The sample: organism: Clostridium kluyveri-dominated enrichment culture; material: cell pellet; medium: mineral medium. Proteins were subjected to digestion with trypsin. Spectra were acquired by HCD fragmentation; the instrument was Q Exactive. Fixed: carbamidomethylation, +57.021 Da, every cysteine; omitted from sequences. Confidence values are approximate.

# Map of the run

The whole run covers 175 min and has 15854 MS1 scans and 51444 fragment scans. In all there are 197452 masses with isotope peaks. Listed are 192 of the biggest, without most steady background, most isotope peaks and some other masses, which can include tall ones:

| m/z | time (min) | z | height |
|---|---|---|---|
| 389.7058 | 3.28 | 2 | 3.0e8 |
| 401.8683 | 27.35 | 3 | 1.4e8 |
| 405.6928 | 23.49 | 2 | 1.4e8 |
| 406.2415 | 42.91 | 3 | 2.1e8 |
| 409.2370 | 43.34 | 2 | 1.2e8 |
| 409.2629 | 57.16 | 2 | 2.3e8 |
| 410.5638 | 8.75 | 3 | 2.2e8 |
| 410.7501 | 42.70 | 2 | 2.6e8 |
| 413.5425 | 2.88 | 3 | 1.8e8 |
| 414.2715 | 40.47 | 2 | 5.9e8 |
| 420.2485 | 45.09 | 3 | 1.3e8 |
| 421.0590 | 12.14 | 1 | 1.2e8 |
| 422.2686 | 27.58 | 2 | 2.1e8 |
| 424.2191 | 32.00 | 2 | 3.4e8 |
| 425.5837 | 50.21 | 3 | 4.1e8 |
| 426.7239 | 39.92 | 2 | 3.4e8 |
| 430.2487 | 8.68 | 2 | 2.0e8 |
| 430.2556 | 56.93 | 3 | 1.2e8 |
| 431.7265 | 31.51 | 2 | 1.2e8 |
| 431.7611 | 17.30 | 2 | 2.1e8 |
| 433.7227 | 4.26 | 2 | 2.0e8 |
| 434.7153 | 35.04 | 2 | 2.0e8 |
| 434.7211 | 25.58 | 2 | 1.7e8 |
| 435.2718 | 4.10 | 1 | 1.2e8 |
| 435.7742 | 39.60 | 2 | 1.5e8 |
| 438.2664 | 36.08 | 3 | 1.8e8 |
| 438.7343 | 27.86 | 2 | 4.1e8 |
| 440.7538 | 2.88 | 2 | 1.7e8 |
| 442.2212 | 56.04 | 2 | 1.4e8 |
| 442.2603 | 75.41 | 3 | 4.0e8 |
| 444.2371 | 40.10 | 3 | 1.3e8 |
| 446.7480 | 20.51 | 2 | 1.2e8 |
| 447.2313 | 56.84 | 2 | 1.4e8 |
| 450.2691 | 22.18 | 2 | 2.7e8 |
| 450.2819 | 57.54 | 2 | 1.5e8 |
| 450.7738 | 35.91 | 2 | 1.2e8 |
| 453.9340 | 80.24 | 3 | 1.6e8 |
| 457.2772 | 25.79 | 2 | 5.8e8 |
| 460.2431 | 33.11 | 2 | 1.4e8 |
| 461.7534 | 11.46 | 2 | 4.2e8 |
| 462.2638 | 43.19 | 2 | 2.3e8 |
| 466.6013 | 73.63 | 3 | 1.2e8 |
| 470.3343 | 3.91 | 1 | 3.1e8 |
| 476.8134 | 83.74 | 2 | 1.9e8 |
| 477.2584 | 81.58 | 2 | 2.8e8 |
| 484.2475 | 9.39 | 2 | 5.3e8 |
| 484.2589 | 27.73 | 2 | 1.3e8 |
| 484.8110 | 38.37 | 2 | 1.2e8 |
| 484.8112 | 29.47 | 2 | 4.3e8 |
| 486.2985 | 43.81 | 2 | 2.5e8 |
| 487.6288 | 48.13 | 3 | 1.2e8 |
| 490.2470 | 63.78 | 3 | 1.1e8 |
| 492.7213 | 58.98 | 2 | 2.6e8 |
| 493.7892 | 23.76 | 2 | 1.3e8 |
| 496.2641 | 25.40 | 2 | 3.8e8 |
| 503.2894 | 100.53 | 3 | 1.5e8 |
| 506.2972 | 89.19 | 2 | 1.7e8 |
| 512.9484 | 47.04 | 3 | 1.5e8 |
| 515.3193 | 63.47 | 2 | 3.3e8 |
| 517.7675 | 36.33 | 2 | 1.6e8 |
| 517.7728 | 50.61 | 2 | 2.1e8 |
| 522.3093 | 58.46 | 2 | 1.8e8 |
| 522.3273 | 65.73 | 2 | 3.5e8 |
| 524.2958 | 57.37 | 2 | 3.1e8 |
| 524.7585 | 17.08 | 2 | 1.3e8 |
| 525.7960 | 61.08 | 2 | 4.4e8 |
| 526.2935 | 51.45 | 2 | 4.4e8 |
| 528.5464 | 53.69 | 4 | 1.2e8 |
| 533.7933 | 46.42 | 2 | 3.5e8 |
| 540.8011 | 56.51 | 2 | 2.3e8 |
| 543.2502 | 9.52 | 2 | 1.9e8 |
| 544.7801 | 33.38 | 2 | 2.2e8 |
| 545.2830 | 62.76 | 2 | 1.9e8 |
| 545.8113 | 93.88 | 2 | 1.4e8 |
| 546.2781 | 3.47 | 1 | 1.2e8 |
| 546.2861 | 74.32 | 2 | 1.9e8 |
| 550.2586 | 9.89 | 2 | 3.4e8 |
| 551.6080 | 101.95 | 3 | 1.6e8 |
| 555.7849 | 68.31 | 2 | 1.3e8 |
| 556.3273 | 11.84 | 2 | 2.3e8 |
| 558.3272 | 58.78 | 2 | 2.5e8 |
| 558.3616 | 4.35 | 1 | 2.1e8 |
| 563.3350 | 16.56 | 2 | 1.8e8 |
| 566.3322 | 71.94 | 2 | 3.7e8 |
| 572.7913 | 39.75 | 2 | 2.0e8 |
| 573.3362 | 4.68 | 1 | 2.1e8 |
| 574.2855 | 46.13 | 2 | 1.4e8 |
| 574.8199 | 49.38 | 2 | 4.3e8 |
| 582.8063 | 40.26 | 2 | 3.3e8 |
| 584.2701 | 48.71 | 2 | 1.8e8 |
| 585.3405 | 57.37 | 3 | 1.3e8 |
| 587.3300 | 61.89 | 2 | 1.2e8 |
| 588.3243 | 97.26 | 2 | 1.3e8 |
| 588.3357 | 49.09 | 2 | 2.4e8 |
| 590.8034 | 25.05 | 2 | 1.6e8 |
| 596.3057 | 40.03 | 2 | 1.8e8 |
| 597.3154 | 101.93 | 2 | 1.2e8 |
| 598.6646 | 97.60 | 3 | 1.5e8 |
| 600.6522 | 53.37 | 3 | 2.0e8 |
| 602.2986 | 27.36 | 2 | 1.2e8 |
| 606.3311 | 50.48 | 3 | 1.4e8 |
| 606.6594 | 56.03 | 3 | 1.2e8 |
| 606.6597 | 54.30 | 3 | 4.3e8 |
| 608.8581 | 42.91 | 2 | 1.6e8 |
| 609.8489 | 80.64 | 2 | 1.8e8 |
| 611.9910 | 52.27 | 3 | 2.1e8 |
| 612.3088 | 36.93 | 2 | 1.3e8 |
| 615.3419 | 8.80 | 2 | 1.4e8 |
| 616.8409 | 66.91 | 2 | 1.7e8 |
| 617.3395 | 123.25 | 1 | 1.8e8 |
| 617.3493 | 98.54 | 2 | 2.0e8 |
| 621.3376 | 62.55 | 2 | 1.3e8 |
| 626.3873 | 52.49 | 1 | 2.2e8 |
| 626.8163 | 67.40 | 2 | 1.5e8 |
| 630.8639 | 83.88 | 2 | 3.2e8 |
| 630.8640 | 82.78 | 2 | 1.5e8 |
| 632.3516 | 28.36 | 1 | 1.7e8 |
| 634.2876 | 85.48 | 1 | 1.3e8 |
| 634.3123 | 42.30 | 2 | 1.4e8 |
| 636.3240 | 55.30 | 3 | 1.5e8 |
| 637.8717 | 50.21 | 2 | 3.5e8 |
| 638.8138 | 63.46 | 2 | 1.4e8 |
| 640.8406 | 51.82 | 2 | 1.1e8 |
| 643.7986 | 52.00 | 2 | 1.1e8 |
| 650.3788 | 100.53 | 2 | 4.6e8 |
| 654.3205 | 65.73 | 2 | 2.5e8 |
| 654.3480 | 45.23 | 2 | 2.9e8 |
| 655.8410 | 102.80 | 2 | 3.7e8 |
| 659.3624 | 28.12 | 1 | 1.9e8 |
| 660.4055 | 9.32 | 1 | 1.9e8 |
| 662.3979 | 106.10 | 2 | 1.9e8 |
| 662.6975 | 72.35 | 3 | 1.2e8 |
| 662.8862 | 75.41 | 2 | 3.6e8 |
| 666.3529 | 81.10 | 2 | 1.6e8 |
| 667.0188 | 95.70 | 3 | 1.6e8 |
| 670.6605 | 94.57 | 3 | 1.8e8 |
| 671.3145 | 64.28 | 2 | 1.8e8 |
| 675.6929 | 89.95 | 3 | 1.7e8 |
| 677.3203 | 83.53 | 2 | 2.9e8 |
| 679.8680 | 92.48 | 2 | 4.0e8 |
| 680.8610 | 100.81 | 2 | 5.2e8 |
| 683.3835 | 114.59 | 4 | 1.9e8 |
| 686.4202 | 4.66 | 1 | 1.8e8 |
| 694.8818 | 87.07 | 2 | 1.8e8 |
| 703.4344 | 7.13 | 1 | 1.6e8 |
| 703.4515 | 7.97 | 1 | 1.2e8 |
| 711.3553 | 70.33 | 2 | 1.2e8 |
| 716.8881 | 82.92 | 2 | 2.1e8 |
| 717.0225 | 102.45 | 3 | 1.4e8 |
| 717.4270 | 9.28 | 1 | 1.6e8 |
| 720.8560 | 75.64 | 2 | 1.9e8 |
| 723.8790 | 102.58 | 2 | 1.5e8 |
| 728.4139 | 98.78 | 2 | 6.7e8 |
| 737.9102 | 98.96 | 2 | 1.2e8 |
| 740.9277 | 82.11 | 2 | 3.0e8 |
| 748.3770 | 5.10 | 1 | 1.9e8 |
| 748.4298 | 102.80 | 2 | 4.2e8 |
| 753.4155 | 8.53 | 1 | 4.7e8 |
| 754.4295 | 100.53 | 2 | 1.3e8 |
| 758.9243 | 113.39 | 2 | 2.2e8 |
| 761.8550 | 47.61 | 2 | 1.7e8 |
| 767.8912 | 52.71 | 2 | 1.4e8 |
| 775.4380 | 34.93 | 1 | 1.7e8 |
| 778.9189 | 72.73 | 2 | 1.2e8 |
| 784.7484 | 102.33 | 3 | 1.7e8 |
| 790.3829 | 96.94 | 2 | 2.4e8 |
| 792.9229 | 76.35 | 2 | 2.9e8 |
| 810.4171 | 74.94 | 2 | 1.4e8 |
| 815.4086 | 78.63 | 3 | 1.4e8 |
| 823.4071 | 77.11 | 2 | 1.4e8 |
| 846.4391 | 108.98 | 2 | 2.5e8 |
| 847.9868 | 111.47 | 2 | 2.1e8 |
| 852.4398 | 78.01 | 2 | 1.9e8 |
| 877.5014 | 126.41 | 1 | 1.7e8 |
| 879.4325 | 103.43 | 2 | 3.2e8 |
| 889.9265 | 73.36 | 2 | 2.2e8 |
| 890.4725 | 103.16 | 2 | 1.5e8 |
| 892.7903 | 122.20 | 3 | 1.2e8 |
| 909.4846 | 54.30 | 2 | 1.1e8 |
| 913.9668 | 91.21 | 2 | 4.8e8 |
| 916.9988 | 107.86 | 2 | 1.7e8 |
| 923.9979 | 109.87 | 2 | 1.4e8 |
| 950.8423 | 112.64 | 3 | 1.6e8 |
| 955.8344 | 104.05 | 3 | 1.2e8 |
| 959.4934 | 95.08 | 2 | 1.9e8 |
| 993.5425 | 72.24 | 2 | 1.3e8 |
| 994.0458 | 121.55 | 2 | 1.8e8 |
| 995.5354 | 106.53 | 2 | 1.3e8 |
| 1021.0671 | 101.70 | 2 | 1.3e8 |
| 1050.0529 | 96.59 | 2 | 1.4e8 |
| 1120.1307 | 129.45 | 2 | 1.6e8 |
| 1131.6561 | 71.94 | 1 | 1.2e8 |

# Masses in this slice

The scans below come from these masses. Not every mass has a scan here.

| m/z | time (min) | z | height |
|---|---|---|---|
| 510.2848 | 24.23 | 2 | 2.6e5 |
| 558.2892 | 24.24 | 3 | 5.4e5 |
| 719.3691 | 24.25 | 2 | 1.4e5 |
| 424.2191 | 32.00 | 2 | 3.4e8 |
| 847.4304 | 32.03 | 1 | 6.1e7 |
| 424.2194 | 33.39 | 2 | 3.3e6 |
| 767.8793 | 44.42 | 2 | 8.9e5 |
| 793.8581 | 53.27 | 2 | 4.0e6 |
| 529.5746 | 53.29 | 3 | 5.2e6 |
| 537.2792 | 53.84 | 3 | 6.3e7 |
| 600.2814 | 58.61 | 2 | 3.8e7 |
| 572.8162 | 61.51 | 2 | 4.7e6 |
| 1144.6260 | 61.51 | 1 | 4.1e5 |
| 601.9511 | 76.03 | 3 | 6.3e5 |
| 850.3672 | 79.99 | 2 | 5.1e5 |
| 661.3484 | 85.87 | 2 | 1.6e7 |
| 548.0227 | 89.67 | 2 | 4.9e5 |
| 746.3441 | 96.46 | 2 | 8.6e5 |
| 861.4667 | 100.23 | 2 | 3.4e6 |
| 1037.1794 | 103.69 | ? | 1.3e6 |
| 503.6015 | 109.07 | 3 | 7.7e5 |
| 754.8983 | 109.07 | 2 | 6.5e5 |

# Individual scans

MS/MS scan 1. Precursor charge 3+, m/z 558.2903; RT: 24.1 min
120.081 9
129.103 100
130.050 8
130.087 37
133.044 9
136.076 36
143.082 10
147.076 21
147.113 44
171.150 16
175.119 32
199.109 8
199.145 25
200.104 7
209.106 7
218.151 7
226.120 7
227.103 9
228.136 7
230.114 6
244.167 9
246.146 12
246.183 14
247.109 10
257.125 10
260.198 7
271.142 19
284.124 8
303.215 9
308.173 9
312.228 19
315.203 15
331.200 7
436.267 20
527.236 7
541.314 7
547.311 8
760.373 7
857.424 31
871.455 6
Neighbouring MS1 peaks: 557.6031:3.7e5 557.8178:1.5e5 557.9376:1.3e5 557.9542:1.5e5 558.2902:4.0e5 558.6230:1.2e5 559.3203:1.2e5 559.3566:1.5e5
Interpreted peaks: y1 at 147.113 | y2 at 246.183 | y5 at 547.311 | b4 at 436.267 | y1-18 at 129.103 | y1-17 at 130.087 | internal-GIH at 308.173 | immonium Y at 136.076
First choice: KGIHPEYYHDSVVK at M+1, highly likely

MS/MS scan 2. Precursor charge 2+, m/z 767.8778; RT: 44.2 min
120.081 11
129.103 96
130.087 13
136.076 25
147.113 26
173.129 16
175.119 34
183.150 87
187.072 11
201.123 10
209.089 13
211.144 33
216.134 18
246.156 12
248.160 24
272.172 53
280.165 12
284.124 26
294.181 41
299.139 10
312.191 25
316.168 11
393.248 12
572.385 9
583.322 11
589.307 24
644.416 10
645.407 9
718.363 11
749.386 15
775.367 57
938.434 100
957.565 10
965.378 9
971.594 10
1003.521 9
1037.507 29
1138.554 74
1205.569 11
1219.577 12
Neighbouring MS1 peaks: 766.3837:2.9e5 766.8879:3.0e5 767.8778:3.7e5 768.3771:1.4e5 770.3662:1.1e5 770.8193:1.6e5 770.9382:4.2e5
Interpreted peaks: y1 at 175.119 | y5 at 589.307 | y7 at 775.367 | y8 at 938.434 | y9 at 1037.507 | y10 at 1138.554 | b2 at 187.072 | b3 at 284.124 | internal-PLT-18 at 294.181 | internal-PLT at 312.191 | immonium Y at 136.076
First choice: GEPLTVYGQ[Deamidated]GQQTR, highly likely

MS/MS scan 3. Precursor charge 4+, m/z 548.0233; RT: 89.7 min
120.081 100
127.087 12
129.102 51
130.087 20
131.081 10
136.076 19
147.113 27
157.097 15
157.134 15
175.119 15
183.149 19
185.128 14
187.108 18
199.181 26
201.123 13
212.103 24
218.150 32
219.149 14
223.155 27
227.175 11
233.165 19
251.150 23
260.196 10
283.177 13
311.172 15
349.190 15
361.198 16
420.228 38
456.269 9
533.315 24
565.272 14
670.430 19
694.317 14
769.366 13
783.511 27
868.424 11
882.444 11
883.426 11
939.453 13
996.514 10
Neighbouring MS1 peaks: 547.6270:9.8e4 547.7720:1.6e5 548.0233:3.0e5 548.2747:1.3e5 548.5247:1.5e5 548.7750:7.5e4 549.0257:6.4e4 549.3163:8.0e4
Interpreted peaks: y1 at 147.113 | y2 at 218.150 | y3 at 349.190 | y4 at 420.228 | y5 at 533.315 | b2 at 251.150 | b5 at 565.272 | b6 at 694.317 | y1-18 at 129.102 | y1-17 at 130.087 | y2-17 at 201.123 | b3-18 at 361.198 | a2 at 223.155 | internal-IA-28 at 157.134 | internal-IA at 185.128 | internal-LI-28 at 199.181 | internal-LI at 227.175 | immonium F at 120.081
First choice: HIQADEAGNKDFSELIAMAK at M+1, highly likely

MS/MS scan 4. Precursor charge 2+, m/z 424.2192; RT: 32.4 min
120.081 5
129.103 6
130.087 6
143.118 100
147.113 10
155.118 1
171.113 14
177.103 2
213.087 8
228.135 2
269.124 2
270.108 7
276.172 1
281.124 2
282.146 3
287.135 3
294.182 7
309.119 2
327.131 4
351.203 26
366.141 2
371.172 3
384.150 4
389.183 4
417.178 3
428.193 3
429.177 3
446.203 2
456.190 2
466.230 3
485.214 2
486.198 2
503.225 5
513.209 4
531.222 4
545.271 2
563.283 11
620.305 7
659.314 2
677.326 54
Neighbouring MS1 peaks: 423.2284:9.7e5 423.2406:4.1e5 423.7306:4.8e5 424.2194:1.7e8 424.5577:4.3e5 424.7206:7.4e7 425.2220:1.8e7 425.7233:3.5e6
Interpreted peaks: y1 at 147.113 | y2 at 294.182 | y3 at 351.203 | y4 at 466.230 | y5 at 563.283 | y5^2+ at 282.146 | y6 at 620.305 | y7 at 677.326 | b2 at 171.113 | b3 at 228.135 | y1-18 at 129.103 | y1-17 at 130.087 | y2-18 at 276.172 | y5-18 at 545.271 | y7-18 at 659.314 | a2 at 143.118 | internal-PD at 213.087 | internal-GPD at 270.108 | internal-GGPD at 327.131 | internal-PDGF at 417.178 | immonium F at 120.081
First choice: GLGGPDGFK, almost certain

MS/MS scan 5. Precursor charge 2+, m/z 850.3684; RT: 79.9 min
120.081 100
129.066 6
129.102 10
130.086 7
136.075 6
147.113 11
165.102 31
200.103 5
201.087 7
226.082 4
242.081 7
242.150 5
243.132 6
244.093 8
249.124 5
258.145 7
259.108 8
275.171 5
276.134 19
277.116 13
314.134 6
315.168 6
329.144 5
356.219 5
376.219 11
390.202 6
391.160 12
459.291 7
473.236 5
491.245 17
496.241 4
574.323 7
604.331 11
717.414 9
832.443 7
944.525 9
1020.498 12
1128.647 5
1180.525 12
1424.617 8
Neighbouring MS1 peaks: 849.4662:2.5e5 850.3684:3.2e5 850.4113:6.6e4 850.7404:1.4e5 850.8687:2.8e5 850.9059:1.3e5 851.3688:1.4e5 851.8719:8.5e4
Interpreted peaks: y1 at 147.113 | y2 at 275.171 | y3 at 376.219 | y4 at 491.245 | y5 at 604.331 | y6 at 717.414 | y7 at 832.443 | y9 at 1020.498 | y10 at 1180.525 | y12 at 1424.617 | b2 at 276.134 | b3 at 391.160 | y1-18 at 129.102 | y1-17 at 130.086 | y2-17 at 258.145 | y4-18 at 473.236 | b2-17 at 259.108 | internal-QD at 244.093 | immonium F at 120.081
First choice: FQDECGMDLLDTQK, almost certain

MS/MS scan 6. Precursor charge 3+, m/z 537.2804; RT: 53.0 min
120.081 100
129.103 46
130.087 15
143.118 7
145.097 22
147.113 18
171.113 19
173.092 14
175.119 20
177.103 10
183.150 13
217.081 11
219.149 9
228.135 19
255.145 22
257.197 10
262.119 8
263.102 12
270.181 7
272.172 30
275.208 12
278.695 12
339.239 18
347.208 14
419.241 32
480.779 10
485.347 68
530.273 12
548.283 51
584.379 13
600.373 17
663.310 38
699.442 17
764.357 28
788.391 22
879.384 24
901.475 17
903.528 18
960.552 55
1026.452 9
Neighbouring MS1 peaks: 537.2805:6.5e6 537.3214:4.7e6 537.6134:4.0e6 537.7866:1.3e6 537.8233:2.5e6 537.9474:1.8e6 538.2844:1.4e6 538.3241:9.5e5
Interpreted peaks: no ion series assigned
First choice: unknown

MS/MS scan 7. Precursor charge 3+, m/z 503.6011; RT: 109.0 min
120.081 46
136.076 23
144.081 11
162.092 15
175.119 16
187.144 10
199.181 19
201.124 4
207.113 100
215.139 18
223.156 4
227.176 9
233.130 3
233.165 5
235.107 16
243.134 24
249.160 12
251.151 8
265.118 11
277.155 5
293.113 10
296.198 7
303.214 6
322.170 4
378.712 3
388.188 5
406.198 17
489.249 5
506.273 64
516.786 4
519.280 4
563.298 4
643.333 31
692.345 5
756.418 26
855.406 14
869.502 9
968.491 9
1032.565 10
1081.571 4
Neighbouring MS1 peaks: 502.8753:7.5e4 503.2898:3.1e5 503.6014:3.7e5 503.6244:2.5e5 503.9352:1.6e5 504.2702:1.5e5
Interpreted peaks: y1 at 175.119 | y4 at 506.273 | y5 at 643.333 | y5^2+ at 322.170 | y6 at 756.418 | y6^2+ at 378.712 | y7 at 869.502 | y8 at 1032.565 | y8^2+ at 516.786 | b2 at 235.107 | y4-17 at 489.249 | a2 at 207.113 | internal-IL-28 at 199.181 | internal-LE-28 at 215.139 | internal-LH-28 at 223.156 | internal-IL at 227.176 | internal-LE at 243.134 | internal-YI-28 at 249.160 | internal-LH at 251.151 | internal-EY-28 at 265.118 | internal-YI at 277.155 | internal-EY at 293.113 | internal-LEY-18 at 388.188 | internal-LEY at 406.198 | internal-LEYI at 519.280 | immonium F at 120.081 | immonium Y at 136.076
First choice: SFLEYILHPYAR, almost certain

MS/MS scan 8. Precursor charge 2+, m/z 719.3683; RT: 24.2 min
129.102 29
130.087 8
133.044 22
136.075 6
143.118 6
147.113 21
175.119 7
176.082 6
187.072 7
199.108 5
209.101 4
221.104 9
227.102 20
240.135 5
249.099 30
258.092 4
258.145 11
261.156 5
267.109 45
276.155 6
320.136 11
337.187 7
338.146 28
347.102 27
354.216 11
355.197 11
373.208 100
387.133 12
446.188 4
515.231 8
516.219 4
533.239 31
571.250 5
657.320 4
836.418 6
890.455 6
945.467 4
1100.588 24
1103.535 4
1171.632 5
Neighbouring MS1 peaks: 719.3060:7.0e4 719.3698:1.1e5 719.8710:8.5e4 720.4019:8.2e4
Interpreted peaks: y1 at 147.113 | y2 at 261.156 | y8 at 890.455 | y10 at 1100.588 | y11 at 1171.632 | b2 at 267.109 | b3 at 338.146 | y1-18 at 129.102 | y1-17 at 130.087 | b2-18 at 249.099 | b3-18 at 320.136 | internal-TSEQ at 446.188
First choice: EHAPITSEQLANK, highly likely

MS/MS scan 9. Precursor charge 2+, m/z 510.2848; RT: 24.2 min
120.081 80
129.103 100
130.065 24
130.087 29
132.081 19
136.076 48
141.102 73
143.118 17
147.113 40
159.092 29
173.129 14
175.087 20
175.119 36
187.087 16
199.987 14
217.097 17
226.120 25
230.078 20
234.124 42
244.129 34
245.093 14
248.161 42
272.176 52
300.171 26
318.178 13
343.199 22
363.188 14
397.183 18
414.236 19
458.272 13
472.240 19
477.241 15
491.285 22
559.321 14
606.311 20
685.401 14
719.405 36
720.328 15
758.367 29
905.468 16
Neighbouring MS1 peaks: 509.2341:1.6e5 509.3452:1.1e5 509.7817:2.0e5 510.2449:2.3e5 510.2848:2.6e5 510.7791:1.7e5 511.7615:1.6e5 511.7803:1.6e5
Interpreted peaks: y1 at 147.113 | y2 at 248.161 | y3 at 363.188 | y4 at 491.285 | y5 at 606.311 | y7 at 905.468 | b2 at 300.171 | y1-18 at 129.103 | y1-17 at 130.087 | a2 at 272.176 | internal-IDKD at 472.240 | immonium W at 159.092
First choice: IWIDKDTK at M+1, almost certain

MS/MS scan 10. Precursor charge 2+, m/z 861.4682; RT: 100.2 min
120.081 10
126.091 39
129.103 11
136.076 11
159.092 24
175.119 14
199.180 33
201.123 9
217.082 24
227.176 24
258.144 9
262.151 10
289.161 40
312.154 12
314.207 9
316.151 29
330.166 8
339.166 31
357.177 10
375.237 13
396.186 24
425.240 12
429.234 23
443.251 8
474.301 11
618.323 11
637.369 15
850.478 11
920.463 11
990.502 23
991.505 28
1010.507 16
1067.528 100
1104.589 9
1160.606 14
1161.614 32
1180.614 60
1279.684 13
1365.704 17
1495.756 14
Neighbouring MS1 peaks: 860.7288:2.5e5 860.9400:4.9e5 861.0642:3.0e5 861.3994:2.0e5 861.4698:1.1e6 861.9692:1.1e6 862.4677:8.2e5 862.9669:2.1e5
Interpreted peaks: y1 at 175.119 | y2 at 262.151 | y3 at 375.237 | y4 at 474.301 | y5 at 637.369 | y7 at 850.478 | y8 at 1010.507 | y9 at 1067.528 | y10 at 1180.614 | y11 at 1279.684 | y13 at 1495.756 | b2 at 227.176 | b3 at 314.207 | b4 at 443.251 | b4-18 at 425.240 | a2 at 199.180 | internal-LS at 201.123 | internal-SE at 217.082 | internal-LSE-18 at 312.154 | internal-SEV at 316.151 | internal-LSE at 330.166 | internal-LSEV at 429.234 | immonium Y at 136.076
First choice: ILSEVLGCNVYVISR, almost certain

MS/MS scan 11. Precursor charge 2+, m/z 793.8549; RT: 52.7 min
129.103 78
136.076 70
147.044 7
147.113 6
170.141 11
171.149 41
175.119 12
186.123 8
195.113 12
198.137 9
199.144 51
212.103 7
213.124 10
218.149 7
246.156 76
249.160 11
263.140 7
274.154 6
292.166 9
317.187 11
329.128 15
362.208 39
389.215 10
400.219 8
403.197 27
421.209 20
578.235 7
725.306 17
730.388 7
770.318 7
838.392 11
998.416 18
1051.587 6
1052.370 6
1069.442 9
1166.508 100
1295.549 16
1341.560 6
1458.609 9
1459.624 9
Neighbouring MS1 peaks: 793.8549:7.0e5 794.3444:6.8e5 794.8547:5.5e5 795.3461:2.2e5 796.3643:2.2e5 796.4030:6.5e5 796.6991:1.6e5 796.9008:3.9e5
Interpreted peaks: y1 at 175.119 | y2 at 246.156 | y5 at 578.235 | y6 at 725.306 | y7 at 838.392 | y8 at 998.416 | y10 at 1166.508 | y11 at 1295.549 | y12 at 1458.609 | b2 at 292.166 | b3 at 421.209 | b11 at 1341.560 | b2-18 at 274.154 | b3-18 at 403.197 | internal-PAC at 329.128 | immonium Y at 136.076 | y12 iso1 at 1459.624
First choice: KYEPACIFCGDAR, almost certain

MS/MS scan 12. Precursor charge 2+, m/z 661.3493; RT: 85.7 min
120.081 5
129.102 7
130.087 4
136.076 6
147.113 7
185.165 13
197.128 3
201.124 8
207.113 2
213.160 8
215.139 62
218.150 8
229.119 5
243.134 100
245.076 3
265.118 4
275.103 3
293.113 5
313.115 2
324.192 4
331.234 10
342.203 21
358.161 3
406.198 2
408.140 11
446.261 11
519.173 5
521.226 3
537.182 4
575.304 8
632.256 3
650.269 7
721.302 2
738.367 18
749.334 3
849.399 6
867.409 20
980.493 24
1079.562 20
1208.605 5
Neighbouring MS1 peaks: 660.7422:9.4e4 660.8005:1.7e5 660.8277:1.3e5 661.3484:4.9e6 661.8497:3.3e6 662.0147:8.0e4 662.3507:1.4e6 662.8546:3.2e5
Interpreted peaks: y1 at 147.113 | y2 at 218.150 | y3 at 331.234 | y4 at 446.261 | y5 at 575.304 | y6 at 738.367 | y7 at 867.409 | y8 at 980.493 | y9 at 1079.562 | y10 at 1208.605 | b2 at 243.134 | b3 at 342.203 | y1-18 at 129.102 | y1-17 at 130.087 | y2-17 at 201.124 | y7-18 at 849.399 | b3-18 at 324.192 | a2 at 215.139 | internal-VL-28 at 185.165 | internal-VL at 213.160 | internal-EV at 229.119 | internal-ED at 245.076 | internal-EY-28 at 265.118 | internal-EY-18 at 275.103 | internal-EY at 293.113 | internal-EDL at 358.161 | internal-LEY at 406.198 | internal-YED at 408.140 | internal-YEDL at 521.226 | internal-EYED at 537.182 | immonium Y at 136.076
First choice: IEVLEYEDLAK, almost certain

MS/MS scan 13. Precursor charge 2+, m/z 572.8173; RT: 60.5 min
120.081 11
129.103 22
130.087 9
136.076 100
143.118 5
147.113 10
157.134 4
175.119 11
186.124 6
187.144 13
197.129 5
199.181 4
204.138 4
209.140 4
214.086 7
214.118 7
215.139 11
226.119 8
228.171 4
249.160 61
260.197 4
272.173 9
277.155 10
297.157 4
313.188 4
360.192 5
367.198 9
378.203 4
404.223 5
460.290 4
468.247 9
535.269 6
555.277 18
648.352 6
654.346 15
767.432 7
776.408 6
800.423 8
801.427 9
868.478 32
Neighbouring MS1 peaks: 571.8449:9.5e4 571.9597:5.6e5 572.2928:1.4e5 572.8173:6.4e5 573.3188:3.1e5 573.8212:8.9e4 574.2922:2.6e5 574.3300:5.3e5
Interpreted peaks: y1 at 147.113 | y3 at 367.198 | y4 at 468.247 | y5 at 555.277 | y6 at 654.346 | y7 at 767.432 | y8 at 868.478 | b2 at 277.155 | b3 at 378.203 | y1-18 at 129.103 | y1-17 at 130.087 | b3-18 at 360.192 | a2 at 249.160 | internal-IT-28 at 187.144 | internal-IT-18 at 197.129 | internal-IT at 215.139 | immonium Y at 136.076
First choice: YITLVSTGYK, almost certain

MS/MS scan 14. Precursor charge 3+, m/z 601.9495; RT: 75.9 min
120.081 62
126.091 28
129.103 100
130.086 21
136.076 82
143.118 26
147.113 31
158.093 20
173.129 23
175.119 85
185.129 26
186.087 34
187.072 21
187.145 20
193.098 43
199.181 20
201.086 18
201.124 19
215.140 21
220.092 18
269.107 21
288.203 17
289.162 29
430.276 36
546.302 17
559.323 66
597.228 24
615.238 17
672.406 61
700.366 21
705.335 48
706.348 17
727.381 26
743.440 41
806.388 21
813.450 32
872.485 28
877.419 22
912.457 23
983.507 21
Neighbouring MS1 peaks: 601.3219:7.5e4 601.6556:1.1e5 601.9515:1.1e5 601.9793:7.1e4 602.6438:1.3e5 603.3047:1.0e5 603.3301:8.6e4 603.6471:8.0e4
Interpreted peaks: y1 at 175.119 | y2 at 288.203 | y4 at 430.276 | y5 at 559.323 | y6 at 672.406 | y7 at 743.440 | y8 at 872.485 | b2 at 269.107 | b5 at 615.238 | y1-17 at 158.093 | y9-17 at 983.507 | b5-18 at 597.228
First choice: MHCSVMGQEALEAAIR at M+1, almost certain

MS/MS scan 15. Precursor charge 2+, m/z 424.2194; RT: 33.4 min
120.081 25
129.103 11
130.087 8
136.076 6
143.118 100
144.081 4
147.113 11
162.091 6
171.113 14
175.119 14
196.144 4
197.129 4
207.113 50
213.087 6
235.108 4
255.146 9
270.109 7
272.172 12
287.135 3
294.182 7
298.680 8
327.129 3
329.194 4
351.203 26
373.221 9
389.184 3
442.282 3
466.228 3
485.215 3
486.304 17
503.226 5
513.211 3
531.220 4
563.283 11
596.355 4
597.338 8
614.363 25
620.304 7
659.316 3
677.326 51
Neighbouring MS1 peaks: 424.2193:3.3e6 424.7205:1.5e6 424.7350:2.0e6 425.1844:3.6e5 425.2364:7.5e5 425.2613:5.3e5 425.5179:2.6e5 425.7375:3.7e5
Same precursor as scan 4. Shared peaks include that scan's b2, y1, y2, y3, y4, y5, y6 and y7.
Interpreted peaks: y1 at 147.113 | y2 at 294.182 | y3 at 351.203 | y4 at 466.228 | y5 at 563.283 | y6 at 620.304 | y7 at 677.326 | b2 at 171.113 | y1-18 at 129.103 | y1-17 at 130.087 | y7-18 at 659.316 | a2 at 143.118 | internal-PD at 213.087 | internal-GPD at 270.109 | internal-GGPD at 327.129 | immonium F at 120.081
First choice: GLGGPDGFK, almost certain

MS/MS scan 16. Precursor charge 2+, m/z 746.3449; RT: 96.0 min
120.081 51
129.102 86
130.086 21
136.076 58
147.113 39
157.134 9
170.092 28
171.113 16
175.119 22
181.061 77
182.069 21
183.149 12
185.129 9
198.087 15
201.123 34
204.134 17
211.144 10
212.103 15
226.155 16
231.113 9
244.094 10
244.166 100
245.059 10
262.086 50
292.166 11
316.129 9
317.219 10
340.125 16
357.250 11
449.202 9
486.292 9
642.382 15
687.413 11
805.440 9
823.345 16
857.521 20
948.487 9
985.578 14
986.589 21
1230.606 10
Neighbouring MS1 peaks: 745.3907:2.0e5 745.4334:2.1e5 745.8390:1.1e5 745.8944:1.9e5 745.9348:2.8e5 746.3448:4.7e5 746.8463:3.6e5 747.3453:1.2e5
Interpreted peaks: y1 at 175.119 | y7 at 823.345 | a2 at 201.123
First choice: DLDPNLAEMAMDR at M+1, less likely

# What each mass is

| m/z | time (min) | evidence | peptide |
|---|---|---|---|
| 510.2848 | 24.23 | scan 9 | IWIDKDTK at M+1 |
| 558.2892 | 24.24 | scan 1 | KGIHPEYYHDSVVK at M+1 |
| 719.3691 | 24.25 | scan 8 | EHAPITSEQLANK |
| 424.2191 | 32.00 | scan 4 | GLGGPDGFK |
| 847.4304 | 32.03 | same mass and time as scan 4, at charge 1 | GLGGPDGFK |
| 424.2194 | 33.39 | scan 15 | GLGGPDGFK |
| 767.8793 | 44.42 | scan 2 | GEPLTVYGQ[Deamidated]GQQTR |
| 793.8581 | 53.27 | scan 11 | KYEPACIFCGDAR |
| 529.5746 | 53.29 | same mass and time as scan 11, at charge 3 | KYEPACIFCGDAR |
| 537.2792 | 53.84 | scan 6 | unknown |
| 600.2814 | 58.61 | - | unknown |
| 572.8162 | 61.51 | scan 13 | YITLVSTGYK |
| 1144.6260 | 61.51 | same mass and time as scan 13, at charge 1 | YITLVSTGYK |
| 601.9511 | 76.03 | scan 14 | MHCSVMGQEALEAAIR at M+1 |
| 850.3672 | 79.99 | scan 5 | FQDECGMDLLDTQK |
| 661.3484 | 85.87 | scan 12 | IEVLEYEDLAK |
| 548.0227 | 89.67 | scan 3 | HIQADEAGNKDFSELIAMAK at M+1 |
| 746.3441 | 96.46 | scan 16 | DLDPNLAEMAMDR at M+1 (only a guess) |
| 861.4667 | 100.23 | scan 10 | ILSEVLGCNVYVISR |
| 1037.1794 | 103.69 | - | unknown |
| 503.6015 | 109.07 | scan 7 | SFLEYILHPYAR |
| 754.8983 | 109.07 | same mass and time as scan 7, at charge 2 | SFLEYILHPYAR |